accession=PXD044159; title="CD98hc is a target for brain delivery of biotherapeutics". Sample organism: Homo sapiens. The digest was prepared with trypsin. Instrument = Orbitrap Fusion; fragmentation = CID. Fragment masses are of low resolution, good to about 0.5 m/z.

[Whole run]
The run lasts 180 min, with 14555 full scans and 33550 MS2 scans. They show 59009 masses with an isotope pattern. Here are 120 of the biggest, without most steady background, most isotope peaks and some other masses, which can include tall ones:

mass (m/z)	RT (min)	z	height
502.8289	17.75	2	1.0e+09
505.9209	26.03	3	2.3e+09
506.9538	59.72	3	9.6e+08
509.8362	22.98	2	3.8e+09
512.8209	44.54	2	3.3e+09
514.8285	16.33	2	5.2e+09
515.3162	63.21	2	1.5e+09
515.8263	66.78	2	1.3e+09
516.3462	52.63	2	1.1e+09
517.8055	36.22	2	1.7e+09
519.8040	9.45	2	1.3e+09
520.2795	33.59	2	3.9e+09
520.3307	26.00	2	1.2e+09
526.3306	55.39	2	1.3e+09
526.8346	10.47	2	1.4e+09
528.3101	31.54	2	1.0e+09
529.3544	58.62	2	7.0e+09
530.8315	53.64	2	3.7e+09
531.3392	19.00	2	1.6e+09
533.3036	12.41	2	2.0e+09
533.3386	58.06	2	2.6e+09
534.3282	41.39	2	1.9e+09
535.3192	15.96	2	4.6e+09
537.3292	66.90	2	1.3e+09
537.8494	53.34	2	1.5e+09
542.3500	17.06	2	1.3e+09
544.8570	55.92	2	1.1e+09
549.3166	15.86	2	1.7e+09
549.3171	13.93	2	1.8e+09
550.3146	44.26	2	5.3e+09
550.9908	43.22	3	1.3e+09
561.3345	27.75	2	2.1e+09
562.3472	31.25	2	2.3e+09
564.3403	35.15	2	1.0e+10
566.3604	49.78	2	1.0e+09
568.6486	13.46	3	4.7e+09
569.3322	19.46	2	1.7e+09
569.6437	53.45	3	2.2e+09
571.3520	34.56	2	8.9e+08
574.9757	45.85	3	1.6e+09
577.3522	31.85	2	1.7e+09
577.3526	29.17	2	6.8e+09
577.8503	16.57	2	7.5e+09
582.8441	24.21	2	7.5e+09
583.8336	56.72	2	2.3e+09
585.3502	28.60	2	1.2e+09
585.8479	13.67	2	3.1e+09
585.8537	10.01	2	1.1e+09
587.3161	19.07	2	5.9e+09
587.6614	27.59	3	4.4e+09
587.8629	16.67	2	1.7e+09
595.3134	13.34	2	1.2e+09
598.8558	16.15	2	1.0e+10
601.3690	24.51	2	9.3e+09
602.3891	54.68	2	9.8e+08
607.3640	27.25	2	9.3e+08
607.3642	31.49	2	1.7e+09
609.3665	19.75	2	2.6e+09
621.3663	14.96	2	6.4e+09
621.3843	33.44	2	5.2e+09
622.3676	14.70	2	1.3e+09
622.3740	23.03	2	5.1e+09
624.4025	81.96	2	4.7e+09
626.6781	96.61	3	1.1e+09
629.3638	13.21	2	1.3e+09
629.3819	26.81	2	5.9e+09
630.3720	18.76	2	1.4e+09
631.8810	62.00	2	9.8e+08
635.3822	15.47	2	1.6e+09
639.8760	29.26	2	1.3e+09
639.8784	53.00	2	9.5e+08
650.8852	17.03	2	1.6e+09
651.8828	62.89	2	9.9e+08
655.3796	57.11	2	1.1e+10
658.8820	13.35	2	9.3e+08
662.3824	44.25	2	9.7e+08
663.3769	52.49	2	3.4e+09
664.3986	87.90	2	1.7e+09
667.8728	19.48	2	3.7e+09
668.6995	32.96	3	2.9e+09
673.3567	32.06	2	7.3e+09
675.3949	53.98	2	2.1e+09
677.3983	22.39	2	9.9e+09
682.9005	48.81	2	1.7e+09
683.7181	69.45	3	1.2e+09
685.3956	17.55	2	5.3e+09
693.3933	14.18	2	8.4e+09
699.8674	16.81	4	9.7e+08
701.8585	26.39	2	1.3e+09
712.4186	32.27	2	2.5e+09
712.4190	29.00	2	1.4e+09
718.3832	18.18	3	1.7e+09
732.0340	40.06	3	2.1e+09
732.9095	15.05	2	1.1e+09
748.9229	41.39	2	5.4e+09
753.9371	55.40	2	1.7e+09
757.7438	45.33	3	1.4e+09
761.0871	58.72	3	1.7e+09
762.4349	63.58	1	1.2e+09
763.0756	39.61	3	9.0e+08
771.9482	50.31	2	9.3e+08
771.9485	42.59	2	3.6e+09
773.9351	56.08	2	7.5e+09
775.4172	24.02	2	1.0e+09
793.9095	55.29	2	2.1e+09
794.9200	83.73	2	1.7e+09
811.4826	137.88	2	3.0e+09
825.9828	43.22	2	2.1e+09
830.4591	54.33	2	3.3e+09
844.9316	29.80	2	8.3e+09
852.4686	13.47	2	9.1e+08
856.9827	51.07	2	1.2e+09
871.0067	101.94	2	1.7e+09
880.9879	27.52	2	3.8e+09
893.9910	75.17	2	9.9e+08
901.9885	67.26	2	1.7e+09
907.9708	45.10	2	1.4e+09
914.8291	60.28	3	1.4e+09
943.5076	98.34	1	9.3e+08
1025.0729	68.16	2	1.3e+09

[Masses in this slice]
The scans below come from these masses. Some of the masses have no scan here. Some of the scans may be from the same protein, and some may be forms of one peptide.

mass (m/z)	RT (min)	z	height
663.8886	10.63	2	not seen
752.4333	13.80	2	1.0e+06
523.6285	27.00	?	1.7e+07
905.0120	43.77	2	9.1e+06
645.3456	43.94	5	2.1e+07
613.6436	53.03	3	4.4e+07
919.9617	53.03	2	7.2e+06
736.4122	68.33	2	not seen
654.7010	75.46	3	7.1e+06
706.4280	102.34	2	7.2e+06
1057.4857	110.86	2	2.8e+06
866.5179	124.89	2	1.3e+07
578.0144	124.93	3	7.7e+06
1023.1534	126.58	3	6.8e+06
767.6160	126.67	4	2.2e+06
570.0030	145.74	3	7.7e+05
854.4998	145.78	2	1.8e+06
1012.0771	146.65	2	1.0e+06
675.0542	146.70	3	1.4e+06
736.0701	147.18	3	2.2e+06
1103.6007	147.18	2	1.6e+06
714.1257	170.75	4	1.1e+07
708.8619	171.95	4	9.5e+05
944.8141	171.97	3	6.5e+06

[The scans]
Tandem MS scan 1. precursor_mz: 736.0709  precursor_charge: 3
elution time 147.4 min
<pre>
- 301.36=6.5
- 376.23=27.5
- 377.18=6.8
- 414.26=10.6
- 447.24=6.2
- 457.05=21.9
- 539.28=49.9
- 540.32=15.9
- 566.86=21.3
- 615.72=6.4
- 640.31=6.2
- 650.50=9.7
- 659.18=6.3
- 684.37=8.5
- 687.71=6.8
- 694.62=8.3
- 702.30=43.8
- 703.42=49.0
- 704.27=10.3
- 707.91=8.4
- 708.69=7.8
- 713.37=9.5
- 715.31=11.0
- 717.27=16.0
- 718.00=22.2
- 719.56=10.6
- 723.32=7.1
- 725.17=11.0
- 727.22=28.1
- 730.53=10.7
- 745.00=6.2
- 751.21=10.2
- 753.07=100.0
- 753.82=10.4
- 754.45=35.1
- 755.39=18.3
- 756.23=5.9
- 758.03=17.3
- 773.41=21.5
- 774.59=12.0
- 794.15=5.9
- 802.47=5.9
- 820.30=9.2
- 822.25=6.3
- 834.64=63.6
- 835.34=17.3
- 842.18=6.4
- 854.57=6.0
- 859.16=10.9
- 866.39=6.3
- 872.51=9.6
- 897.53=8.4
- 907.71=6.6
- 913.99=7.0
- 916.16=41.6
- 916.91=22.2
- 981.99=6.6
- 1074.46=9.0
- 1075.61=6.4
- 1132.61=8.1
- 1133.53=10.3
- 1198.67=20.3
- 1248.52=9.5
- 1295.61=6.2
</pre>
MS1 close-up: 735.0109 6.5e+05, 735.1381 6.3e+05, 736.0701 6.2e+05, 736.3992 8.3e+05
Suggested sequence: (+229.16)-ALPENPPAIDWAYYK(+229.16) (prob. 0.99)
Annotation: 376.23: y1, 539.28: y2, 702.30: y3, 773.41: y4, 1074.46: y6, 727.22: y10^2, 301.36: b1, 414.26: b2, 640.31: b4, 754.45: b5, 1132.61: b9, 566.86: b9^2, 717.27: b11^2, 753.07: b12^2, 834.64: b13^2, 916.16: b14^2, 684.37: y3-H2O, 377.18: y1 M+1, 540.32: y2 M+1, 774.59: y4 M+1, 1075.61: y6 M+1

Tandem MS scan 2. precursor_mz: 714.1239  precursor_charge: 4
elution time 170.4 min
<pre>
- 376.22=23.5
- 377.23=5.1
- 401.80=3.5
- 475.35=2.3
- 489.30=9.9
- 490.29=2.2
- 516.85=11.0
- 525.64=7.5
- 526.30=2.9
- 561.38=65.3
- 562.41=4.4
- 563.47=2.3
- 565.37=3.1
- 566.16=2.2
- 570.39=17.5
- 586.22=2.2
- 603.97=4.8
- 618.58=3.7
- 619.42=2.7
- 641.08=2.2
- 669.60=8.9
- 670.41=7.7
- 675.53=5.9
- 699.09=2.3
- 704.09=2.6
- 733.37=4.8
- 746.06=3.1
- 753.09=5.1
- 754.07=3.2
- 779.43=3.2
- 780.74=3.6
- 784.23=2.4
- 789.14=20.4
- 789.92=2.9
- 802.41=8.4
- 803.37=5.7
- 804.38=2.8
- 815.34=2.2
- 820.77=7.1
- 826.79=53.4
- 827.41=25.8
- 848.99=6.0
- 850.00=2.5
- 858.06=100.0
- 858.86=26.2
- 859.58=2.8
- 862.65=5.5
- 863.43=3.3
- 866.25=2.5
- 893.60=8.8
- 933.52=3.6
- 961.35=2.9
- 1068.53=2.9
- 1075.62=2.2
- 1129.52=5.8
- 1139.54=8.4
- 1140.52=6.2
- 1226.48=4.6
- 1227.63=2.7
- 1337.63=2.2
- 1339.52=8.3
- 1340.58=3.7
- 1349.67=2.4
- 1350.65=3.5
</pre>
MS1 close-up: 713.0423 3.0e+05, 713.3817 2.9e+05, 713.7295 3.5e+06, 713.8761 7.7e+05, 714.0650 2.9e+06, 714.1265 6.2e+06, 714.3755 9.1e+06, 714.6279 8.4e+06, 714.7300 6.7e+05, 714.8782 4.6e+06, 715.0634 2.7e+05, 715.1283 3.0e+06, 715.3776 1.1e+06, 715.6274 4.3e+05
Suggested sequence: (+229.16)-SYWLSTTAPLPMM(+15.99)PVAEDEIK(+229.16) (prob. 0.75) / (+229.16)-SYWLSTTAPLPM(+15.99)MPVAEDEIK(+229.16) (prob. 0.15) / (+229.16)-SYWLSTTAPLP(+15.99)MMPVAEDEIK(+229.16) (prob. 0.05)
Localization is not certain.
Annotation (first sequence): 376.22: y1, 489.30: y2, 733.37: y4, 933.52: y6, 516.85: y7^2, 1129.52: y8, 858.06: y13^2, 893.60: y14^2, 779.43: b4, 1068.53: b7, 1139.54: b8, 570.39: b8^2, 1349.67: b10, 561.38: b8-H2O^2, 377.23: y1 M+1, 490.29: y2 M+1, 1140.52: b8 M+1

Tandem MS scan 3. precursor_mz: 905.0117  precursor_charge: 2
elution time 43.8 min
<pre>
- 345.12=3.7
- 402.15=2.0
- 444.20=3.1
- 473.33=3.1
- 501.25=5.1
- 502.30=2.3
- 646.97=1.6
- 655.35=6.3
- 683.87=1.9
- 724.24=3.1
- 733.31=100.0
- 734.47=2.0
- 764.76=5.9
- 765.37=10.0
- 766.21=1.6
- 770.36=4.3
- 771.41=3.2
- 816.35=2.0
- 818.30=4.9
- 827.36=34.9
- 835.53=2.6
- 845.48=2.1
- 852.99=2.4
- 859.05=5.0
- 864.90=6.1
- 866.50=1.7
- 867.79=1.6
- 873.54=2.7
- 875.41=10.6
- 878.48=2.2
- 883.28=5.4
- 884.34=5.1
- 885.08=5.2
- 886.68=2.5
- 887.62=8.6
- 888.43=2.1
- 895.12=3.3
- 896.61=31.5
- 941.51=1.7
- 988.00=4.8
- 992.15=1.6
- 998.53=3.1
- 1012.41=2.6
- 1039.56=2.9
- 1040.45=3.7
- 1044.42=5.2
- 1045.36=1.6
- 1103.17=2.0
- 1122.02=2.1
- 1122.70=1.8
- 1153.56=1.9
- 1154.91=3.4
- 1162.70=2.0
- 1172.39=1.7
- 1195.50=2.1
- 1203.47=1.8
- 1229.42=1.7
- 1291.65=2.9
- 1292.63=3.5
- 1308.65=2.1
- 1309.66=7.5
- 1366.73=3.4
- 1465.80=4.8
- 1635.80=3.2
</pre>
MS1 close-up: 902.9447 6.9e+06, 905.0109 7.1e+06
Suggested sequence: (+229.16)-DGVP(+15.99)GLVGVP(+15.99)GRP(+15.99)GVR (prob. 0.65) / another sequence or form (prob. 0.35)
Annotation: 444.20: y4, 770.36: y7, 1195.50: y12, 1308.65: y13, 733.31: y15^2, 345.12: b1, 402.15: b2, 501.25: b3, 883.28: b7, 1039.56: b9, 1291.65: y13-NH3, 473.33: a3, 502.30: b3 M+1

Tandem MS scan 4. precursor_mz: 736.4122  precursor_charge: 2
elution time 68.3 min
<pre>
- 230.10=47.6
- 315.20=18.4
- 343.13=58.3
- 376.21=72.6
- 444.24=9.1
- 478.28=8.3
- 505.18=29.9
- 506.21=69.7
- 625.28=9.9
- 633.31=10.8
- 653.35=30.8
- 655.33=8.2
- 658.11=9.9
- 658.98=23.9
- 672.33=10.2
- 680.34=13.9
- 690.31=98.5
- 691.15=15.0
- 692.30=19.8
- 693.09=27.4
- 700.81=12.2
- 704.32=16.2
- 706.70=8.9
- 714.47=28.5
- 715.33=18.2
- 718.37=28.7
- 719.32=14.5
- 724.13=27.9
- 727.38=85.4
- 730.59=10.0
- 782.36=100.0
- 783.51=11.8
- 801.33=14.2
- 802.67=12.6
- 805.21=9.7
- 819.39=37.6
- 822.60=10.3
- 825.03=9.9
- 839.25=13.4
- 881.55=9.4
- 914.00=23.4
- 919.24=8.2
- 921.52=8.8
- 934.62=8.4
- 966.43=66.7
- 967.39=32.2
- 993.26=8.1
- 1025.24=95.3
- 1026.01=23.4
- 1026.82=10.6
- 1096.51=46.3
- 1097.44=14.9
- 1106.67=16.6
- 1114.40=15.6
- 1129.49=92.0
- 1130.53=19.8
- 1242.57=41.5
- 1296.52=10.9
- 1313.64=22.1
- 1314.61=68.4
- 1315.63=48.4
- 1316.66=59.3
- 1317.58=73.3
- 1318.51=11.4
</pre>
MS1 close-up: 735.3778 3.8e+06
Suggested sequence: (+229.16)-LYFEGQEK(+229.16) (prob. 0.99)
Annotation: 376.21: y1, 505.18: y2, 633.31: y3, 690.31: y4, 819.39: y5, 966.43: y6, 1129.49: y7, 343.13: b1, 506.21: b2, 653.35: b3, 782.36: b4, 839.25: b5, 1096.51: b7, 672.33: y4-H2O, 801.33: y5-H2O, 315.20: a1, 478.28: a2, 625.28: a3, 727.38: precursor-H2O^2, 691.15: y4 M+1, 783.51: b4 M+1, 1097.44: b7 M+1, 1130.53: y7 M+1

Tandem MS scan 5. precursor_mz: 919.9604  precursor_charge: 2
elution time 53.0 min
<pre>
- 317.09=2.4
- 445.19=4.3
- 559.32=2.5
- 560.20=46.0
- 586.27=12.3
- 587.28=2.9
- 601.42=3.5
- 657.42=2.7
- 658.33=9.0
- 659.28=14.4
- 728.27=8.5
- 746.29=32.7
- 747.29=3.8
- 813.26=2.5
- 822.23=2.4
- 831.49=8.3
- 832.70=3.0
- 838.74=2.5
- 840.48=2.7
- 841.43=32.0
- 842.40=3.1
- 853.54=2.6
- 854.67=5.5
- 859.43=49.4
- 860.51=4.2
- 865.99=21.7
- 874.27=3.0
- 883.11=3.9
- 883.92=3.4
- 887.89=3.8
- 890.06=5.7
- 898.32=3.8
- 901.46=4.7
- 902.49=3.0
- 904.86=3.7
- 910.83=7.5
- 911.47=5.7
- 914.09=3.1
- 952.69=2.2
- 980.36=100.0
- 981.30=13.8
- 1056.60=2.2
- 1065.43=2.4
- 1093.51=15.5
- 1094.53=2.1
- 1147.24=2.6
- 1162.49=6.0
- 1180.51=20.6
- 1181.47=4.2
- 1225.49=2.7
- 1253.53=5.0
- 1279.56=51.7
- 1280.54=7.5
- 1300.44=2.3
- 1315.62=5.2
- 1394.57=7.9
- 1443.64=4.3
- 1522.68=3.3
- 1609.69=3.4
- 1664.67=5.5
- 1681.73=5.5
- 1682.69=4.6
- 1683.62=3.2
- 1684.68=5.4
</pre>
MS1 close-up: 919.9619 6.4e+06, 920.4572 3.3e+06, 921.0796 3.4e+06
Suggested sequence: (+229.16)-SQDVSIPHC(+57.02)PAGWR (prob. 0.99)
Annotation: 586.27: y5, 980.36: y8, 1180.51: y10, 1279.56: y11, 1394.57: y12, 1522.68: y13, 317.09: b1, 445.19: b2, 560.20: b3, 659.28: b4, 859.43: b6, 1253.53: b9, 1664.67: b13, 1162.49: y10-H2O, 841.43: b6-H2O, 831.49: a6, 728.27: b5-H2O or y6-H2O, 746.29: y6 or b5, 1093.51: y9 or b8, 587.28: y5 M+1, 860.51: b6 M+1, 981.30: y8 M+1, 1181.47: y10 M+1, 1280.54: y11 M+1

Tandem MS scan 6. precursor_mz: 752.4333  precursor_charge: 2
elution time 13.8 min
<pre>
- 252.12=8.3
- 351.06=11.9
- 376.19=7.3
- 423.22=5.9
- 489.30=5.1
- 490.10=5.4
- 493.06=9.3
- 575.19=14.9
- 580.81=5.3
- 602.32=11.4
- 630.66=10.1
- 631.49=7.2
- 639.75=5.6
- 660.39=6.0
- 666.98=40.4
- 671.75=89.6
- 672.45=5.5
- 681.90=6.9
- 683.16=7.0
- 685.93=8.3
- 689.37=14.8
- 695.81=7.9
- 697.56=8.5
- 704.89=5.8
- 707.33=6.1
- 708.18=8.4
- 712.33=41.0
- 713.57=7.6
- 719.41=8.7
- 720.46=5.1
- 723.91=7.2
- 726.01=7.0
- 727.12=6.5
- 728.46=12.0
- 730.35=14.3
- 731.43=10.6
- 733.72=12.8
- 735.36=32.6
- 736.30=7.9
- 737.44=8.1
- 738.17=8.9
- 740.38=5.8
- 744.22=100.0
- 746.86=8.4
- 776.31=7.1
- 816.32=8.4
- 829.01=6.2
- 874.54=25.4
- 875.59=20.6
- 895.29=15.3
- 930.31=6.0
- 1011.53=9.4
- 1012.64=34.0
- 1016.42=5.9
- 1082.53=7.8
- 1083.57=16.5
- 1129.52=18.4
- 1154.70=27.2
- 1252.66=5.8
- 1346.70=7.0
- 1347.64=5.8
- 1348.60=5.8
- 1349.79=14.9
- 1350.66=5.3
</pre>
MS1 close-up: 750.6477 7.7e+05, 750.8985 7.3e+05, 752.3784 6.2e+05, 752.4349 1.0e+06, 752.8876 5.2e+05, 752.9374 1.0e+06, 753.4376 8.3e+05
Suggested sequence: NHVAAHGQSLLK(+229.16) (prob. 0.99)
Annotation: 376.19: y1, 489.30: y2, 602.32: y3, 689.37: y4, 874.54: y6, 1011.53: y7, 1082.53: y8, 1252.66: y10, 252.12: b2, 351.06: b3, 493.06: b5, 672.45: y4-NH3, 744.22: precursor-NH3^2

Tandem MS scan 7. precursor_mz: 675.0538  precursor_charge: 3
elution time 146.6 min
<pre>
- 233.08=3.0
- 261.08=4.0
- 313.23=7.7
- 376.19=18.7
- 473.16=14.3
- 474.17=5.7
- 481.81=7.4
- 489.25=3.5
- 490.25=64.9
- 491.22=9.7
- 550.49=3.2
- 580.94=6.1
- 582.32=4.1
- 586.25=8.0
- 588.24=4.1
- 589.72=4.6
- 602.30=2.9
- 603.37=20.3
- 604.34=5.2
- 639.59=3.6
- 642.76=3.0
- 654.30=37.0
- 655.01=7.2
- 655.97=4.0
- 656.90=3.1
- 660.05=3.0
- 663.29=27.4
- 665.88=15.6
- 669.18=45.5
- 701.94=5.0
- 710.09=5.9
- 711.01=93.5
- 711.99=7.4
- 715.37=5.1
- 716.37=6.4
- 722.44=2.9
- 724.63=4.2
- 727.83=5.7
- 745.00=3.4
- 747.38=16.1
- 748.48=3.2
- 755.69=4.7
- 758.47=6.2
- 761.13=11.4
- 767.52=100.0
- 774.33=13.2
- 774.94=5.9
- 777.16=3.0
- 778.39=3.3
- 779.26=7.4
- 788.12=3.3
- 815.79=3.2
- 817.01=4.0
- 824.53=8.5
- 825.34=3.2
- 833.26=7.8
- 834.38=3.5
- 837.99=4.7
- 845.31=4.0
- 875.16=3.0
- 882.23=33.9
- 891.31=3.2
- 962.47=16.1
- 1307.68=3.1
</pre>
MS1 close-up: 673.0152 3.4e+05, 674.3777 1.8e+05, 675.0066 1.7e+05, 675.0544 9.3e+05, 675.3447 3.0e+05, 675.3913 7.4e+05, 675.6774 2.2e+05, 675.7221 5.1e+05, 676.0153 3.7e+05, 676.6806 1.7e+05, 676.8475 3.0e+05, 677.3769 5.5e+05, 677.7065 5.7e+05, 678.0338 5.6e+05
Suggested sequence: (+229.16)-YQLLSGASEELLNK(+229.16) (prob. 0.99)
Annotation: 376.19: y1, 490.25: y2, 603.37: y3, 716.37: y4, 747.38: b4, 962.47: b7, 481.81: b7^2, 589.72: b9^2, 1307.68: b10, 654.30: b10^2, 711.01: b11^2, 767.52: b12^2, 824.53: b13^2, 669.18: precursor-H2O^3, 491.22: y2 M+1, 604.34: y3 M+1, 748.48: b4 M+1

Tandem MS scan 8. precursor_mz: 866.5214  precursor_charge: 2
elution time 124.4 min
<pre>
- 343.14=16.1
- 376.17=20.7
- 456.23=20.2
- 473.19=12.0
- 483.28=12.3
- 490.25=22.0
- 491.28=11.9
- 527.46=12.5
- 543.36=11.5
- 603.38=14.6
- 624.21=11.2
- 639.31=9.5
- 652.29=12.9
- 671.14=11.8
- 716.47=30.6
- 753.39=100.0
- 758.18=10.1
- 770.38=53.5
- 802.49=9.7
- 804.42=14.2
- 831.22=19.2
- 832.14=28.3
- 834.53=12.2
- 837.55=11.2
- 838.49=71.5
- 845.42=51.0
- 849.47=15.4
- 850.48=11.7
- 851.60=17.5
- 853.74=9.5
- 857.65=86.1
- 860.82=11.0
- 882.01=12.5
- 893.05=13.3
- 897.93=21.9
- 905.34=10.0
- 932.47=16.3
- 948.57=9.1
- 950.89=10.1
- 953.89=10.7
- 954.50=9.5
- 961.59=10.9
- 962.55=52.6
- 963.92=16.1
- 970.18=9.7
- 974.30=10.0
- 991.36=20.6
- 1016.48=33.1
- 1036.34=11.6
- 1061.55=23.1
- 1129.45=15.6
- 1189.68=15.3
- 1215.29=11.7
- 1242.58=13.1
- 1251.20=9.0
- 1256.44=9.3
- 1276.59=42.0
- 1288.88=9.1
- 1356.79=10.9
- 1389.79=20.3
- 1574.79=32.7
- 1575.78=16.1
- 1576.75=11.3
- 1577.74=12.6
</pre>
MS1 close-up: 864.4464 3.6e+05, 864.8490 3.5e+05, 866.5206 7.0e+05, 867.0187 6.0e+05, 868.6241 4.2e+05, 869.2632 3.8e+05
Compared with scan 7, this peptide measures about 291.11 Da lighter. Shared peaks include scan 7's y1, y2, y3 and y4. Moved by the same mass: scan 7's b4 to 456.23 (b2 here), b10 to 1016.48 (b8 here).
Suggested sequence: (+229.16)-LLSGASEELLNK(+229.16) (prob. 0.90)
Annotation: 376.17: y1, 490.25: y2, 603.38: y3, 716.47: y4, 845.42: y5, 1061.55: y7, 1189.68: y9, 1276.59: y10, 1389.79: y11, 343.14: b1, 456.23: b2, 543.36: b3, 1016.48: b8, 1129.45: b9, 1242.58: b10, 1356.79: b11, 473.19: y2-NH3, 857.65: precursor-H2O^2

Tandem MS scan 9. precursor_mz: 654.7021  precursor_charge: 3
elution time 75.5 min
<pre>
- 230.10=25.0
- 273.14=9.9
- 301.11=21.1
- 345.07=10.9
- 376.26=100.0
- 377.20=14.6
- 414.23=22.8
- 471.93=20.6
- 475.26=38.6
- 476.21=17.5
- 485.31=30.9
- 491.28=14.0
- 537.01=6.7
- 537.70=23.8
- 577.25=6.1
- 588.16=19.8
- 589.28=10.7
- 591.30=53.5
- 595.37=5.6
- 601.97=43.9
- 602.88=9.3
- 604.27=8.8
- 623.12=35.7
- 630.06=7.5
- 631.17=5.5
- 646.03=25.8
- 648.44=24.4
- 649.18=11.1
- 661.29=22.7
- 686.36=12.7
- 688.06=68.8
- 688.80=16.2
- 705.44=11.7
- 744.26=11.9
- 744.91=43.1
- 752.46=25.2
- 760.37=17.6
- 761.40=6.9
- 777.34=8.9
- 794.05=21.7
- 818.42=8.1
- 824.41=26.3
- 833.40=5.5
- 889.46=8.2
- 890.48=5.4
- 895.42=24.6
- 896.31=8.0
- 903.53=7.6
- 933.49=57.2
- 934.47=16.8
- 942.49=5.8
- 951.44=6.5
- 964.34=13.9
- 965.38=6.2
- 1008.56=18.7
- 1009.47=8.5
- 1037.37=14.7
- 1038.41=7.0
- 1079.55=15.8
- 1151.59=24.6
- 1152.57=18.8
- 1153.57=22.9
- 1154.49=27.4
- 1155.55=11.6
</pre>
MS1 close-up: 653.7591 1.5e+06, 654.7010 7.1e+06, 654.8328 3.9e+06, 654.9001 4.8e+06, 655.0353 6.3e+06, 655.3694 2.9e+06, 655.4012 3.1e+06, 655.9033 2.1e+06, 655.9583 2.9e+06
Suggested sequence: (+229.16)-RPASMAVMEGDLVK(+229.16) (prob. 0.99)
Annotation: 376.26: y1, 475.26: y2, 588.16: y3, 760.37: y5, 889.46: y6, 661.29: y10^2, 942.49: b7, 471.93: b7^2, 537.70: b8^2, 601.97: b9^2, 688.06: b11^2, 794.05: b13^2, 686.36: y4-NH3, 377.20: y1 M+1, 761.40: y5 M+1, 890.48: y6 M+1

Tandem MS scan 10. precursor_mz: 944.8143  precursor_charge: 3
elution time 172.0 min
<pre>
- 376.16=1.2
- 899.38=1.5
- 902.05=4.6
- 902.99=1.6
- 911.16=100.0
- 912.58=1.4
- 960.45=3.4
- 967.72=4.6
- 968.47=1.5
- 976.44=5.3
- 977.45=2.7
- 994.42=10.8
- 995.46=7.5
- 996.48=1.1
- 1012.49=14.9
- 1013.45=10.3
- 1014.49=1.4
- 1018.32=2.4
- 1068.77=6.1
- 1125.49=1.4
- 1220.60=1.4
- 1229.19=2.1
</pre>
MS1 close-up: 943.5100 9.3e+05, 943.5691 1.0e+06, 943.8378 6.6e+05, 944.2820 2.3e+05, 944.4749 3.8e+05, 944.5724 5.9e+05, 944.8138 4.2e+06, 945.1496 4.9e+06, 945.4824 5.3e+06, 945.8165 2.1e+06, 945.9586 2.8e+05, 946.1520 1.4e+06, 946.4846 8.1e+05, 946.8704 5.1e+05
Suggested sequence: YSFWLTTIPEQSFQGSPSADTLK(+229.16) (prob. 0.90)
Annotation: 960.45: y7, 911.16: y15^2, 967.72: y16^2, 1018.32: y17^2, 1068.77: y18^2, 899.38: b7, 1012.49: b8, 1229.19: b22^2, 902.05: y15-H2O^2, 994.42: b8-H2O, 976.44: b17-H2O^2, 995.46: b8-H2O M+1, 1013.45: b8 M+1

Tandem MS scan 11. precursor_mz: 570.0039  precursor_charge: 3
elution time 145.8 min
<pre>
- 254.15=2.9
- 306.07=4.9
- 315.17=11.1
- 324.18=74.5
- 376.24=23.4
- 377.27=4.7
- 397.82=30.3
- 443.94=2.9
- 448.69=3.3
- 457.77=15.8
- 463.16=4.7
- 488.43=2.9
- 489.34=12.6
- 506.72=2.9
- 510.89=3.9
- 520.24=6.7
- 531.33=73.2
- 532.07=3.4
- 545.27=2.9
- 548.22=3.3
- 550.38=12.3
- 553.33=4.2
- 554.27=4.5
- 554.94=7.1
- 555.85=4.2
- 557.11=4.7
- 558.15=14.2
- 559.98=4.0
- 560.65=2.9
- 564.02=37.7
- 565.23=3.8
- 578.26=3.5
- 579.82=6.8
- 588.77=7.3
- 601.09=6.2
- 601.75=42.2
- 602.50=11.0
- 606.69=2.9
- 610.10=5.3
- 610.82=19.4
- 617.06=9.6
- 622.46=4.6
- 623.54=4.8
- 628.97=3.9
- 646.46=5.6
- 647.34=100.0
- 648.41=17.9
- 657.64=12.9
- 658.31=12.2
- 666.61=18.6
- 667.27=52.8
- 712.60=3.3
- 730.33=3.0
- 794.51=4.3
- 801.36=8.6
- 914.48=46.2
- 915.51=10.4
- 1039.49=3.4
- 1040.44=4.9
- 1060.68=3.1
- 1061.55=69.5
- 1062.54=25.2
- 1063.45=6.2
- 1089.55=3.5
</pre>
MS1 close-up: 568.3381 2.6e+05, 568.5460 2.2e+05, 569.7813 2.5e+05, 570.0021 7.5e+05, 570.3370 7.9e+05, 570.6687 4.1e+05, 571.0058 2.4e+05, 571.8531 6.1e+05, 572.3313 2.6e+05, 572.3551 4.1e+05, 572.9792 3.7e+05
Suggested sequence: (+229.16)-LLEDTLFPSSK(+229.16) (prob. 0.99)
Annotation: 376.24: y1, 550.38: y3, 647.34: y4, 324.18: y4^2, 794.51: y5, 397.82: y5^2, 801.36: b5, 914.48: b6, 457.77: b6^2, 1061.55: b7, 531.33: b7^2, 579.82: b8^2, 667.27: b10^2, 315.17: a1, 658.31: b10-H2O^2 or b10-NH3^2, 564.02: precursor-H2O^3, 377.27: y1 M+1, 648.41: y4 M+1, 915.51: b6 M+1, 1062.54: b7 M+1

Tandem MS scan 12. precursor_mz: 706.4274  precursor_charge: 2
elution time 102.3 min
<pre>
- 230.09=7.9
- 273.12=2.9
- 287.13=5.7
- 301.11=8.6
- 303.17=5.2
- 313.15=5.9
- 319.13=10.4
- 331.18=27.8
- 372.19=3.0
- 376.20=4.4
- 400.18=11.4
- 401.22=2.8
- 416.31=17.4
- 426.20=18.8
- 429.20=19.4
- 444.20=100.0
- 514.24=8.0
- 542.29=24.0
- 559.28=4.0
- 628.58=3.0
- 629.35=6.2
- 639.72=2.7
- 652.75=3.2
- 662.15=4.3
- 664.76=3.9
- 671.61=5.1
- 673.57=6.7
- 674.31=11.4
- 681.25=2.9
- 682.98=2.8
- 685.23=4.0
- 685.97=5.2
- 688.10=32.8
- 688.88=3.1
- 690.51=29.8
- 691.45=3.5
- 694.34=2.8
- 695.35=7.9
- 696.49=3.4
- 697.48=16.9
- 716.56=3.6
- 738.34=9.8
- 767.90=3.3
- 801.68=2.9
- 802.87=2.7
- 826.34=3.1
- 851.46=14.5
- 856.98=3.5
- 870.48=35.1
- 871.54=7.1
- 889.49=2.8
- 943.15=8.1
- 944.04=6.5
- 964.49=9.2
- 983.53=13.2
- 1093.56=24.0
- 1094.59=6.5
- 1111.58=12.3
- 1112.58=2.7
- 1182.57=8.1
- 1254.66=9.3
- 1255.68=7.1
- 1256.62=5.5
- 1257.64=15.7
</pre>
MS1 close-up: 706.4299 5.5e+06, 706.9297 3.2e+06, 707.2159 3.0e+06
Suggested sequence: (+229.16)-AQLPVLLQ(+0.98)SGR (prob. 0.99)
Annotation: 319.13: y3, 674.31: y6, 870.48: y8, 983.53: y9, 1111.58: y10, 301.11: b1, 429.20: b2, 542.29: b3, 738.34: b5, 851.46: b6, 964.49: b7, 273.12: a1, 514.24: a3, 1093.56: b8 or y10-H2O, 697.48: precursor-H2O^2, 871.54: y8 M+1, 1112.58: y10 M+1

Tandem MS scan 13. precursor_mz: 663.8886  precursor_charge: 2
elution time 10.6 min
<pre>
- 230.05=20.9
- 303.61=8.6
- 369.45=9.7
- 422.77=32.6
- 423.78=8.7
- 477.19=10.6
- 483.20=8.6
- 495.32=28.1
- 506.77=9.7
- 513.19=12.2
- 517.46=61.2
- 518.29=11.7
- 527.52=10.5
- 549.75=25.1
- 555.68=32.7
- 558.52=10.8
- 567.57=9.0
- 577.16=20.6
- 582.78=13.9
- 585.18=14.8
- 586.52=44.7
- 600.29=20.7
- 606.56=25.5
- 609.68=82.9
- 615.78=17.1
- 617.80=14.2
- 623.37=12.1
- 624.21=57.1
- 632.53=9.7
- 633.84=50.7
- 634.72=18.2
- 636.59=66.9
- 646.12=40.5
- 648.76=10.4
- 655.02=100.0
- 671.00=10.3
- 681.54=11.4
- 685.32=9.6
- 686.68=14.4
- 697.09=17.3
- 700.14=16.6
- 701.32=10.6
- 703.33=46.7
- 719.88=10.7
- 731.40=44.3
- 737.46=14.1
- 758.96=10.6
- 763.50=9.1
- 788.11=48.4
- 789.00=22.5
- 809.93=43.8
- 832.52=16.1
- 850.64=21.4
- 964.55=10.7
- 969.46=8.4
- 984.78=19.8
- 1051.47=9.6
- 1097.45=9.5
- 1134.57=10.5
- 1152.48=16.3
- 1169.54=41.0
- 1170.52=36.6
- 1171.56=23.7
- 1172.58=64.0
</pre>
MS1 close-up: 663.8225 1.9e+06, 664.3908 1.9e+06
Suggested sequence: K(+229.16)HELLNSTR (prob. 0.90)
Annotation: 703.33: y6, 969.46: y8, 495.32: b2, 624.21: b3, 737.46: b4, 850.64: b5, 964.55: b6, 1051.47: b7, 1152.48: b8, 685.32: y6-H2O, 1134.57: b8-H2O, 477.19: y4 or b2-H2O, 832.52: y7 or b5-H2O, 655.02: precursor-H2O^2

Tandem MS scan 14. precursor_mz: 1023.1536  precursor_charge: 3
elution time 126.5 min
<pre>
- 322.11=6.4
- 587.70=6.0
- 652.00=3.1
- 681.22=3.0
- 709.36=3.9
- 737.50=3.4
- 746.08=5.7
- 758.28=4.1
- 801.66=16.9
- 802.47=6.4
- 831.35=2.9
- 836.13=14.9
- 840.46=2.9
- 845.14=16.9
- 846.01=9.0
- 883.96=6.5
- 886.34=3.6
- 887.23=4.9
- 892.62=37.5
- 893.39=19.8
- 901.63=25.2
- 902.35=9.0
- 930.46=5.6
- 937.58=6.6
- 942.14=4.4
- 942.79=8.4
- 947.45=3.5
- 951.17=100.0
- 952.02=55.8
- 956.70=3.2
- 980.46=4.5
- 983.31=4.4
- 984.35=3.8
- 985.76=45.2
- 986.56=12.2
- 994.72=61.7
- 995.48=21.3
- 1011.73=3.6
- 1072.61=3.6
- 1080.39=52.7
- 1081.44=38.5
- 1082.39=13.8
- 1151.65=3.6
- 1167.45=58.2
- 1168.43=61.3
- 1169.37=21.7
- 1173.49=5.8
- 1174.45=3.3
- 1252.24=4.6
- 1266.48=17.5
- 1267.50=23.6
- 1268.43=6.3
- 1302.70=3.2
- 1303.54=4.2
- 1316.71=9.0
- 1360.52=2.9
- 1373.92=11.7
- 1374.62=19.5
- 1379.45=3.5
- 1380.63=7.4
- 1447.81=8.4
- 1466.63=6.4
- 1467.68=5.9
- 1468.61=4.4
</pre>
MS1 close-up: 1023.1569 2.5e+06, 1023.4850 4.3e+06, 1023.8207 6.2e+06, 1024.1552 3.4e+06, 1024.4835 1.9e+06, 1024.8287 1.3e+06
Suggested sequence: (+229.16)-FLMHTAAGDEGGGQSLVSPGSC(+57.02)LEDFR (prob. 0.90)
Annotation: 322.11: y2, 983.31: y8, 1080.39: y9, 1167.45: y10, 1266.48: y11, 1379.45: y12, 1466.63: y13, 758.28: b4, 930.46: b6, 1173.49: b9, 1302.70: b10, 652.00: b10^2, 737.50: b13^2, 801.66: b14^2, 845.14: b15^2, 901.63: b16^2, 951.17: b17^2, 994.72: b18^2, 1373.92: b25^2, 836.13: b15-H2O^2, 892.62: b16-H2O^2, 902.35: a6, 1081.44: y9 M+1, 1174.45: b9 M+1, 1467.68: y13 M+1

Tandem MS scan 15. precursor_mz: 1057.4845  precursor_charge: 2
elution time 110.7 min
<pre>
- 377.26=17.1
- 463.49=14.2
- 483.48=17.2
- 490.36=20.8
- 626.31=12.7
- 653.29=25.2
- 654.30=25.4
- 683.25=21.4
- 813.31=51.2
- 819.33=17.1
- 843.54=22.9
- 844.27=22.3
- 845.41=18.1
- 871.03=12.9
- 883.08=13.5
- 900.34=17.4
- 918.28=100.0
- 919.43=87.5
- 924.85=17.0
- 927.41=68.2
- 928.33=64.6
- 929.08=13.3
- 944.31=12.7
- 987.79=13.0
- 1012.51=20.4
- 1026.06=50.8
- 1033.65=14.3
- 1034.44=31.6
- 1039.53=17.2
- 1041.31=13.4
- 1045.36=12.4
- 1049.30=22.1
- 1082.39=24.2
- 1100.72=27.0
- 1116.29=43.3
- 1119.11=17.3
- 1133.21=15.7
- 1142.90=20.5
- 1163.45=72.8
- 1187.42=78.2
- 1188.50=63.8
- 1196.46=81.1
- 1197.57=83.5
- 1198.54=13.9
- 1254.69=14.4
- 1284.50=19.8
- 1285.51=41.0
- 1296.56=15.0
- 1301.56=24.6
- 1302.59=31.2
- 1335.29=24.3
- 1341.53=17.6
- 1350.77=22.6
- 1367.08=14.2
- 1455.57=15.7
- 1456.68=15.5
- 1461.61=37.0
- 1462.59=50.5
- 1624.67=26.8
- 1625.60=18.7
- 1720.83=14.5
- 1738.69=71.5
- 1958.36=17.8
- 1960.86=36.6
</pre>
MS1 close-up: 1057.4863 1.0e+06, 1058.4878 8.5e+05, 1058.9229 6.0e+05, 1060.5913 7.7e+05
Suggested sequence: (+229.16)-FLYC(+57.02)NPGDVC(+57.02)YYASR (prob. 0.99)
Annotation: 819.33: y6, 918.28: y7, 1187.42: y10, 1301.56: y11, 1461.61: y12, 1624.67: y13, 377.26: b1, 490.36: b2, 653.29: b3, 813.31: b4, 927.41: b5, 1196.46: b8, 1455.57: b10, 900.34: y7-H2O, 1284.50: y11-NH3, 1188.50: y10 M+1, 1456.68: b10 M+1, 1625.60: y13 M+1

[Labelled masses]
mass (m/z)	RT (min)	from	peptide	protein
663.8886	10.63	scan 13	K(+229.16)HELLNSTR	GTF2I
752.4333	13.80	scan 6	NHVAAHGQSLLK(+229.16)	CHAMP1
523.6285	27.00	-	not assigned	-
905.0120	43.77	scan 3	(+229.16)-DGVP(+15.99)GLVGVP(+15.99)GRP(+15.99)GVR (uncertain)	COL21A1, if the peptide is right
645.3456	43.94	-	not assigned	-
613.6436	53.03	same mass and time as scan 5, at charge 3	(+229.16)-SQDVSIPHC(+57.02)PAGWR	COL4A2
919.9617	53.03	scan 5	(+229.16)-SQDVSIPHC(+57.02)PAGWR	COL4A2
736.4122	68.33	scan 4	(+229.16)-LYFEGQEK(+229.16)	COL4A2
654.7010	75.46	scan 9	(+229.16)-RPASMAVMEGDLVK(+229.16)	ARHGAP17
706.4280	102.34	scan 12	(+229.16)-AQLPVLLQ(+0.98)SGR	COL21A1
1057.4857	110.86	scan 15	(+229.16)-FLYC(+57.02)NPGDVC(+57.02)YYASR	COL4A2
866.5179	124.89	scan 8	(+229.16)-LLSGASEELLNK(+229.16)	MYO1B
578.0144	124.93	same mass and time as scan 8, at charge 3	(+229.16)-LLSGASEELLNK(+229.16)	MYO1B
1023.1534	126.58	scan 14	(+229.16)-FLMHTAAGDEGGGQSLVSPGSC(+57.02)LEDFR	COL4A2
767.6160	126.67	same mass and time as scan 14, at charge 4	(+229.16)-FLMHTAAGDEGGGQSLVSPGSC(+57.02)LEDFR	COL4A2
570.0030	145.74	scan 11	(+229.16)-LLEDTLFPSSK(+229.16)	CHAMP1
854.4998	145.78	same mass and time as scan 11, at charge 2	(+229.16)-LLEDTLFPSSK(+229.16)	CHAMP1
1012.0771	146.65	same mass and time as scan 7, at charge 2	(+229.16)-YQLLSGASEELLNK(+229.16)	MYO1B
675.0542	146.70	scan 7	(+229.16)-YQLLSGASEELLNK(+229.16)	MYO1B
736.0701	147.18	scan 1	(+229.16)-ALPENPPAIDWAYYK(+229.16)	ATP5PD
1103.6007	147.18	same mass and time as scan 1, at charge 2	(+229.16)-ALPENPPAIDWAYYK(+229.16)	ATP5PD
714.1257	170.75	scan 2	(+229.16)-SYWLSTTAPLPMM(+15.99)PVAEDEIK(+229.16) (site uncertain)	COL4A2
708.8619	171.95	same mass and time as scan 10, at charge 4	YSFWLTTIPEQSFQGSPSADTLK(+229.16)	COL4A2
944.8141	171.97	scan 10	YSFWLTTIPEQSFQGSPSADTLK(+229.16)	COL4A2

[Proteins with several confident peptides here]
- Scans 2, 4, 5, 10, 14 and 15: 6 peptides of Collagen alpha-2(IV) chain (COL4A2, P08572). These scans cover residues 1518-1525, 1546-1560, 1564-1584, 1604-1617, 1625-1651 and 1672-1694 of its 1712 residues.
- Scans 6 and 11: 2 peptides of Chromosome alignment-maintaining phosphoprotein 1 (CHAMP1, Q96JM3). These scans cover residues 607-617 and 755-766 of its 812 residues.
- Scans 7 and 8: 2 peptides of Unconventional myosin-Ib (MYO1B, O43795). These scans cover residues 209-222 of its 1136 residues.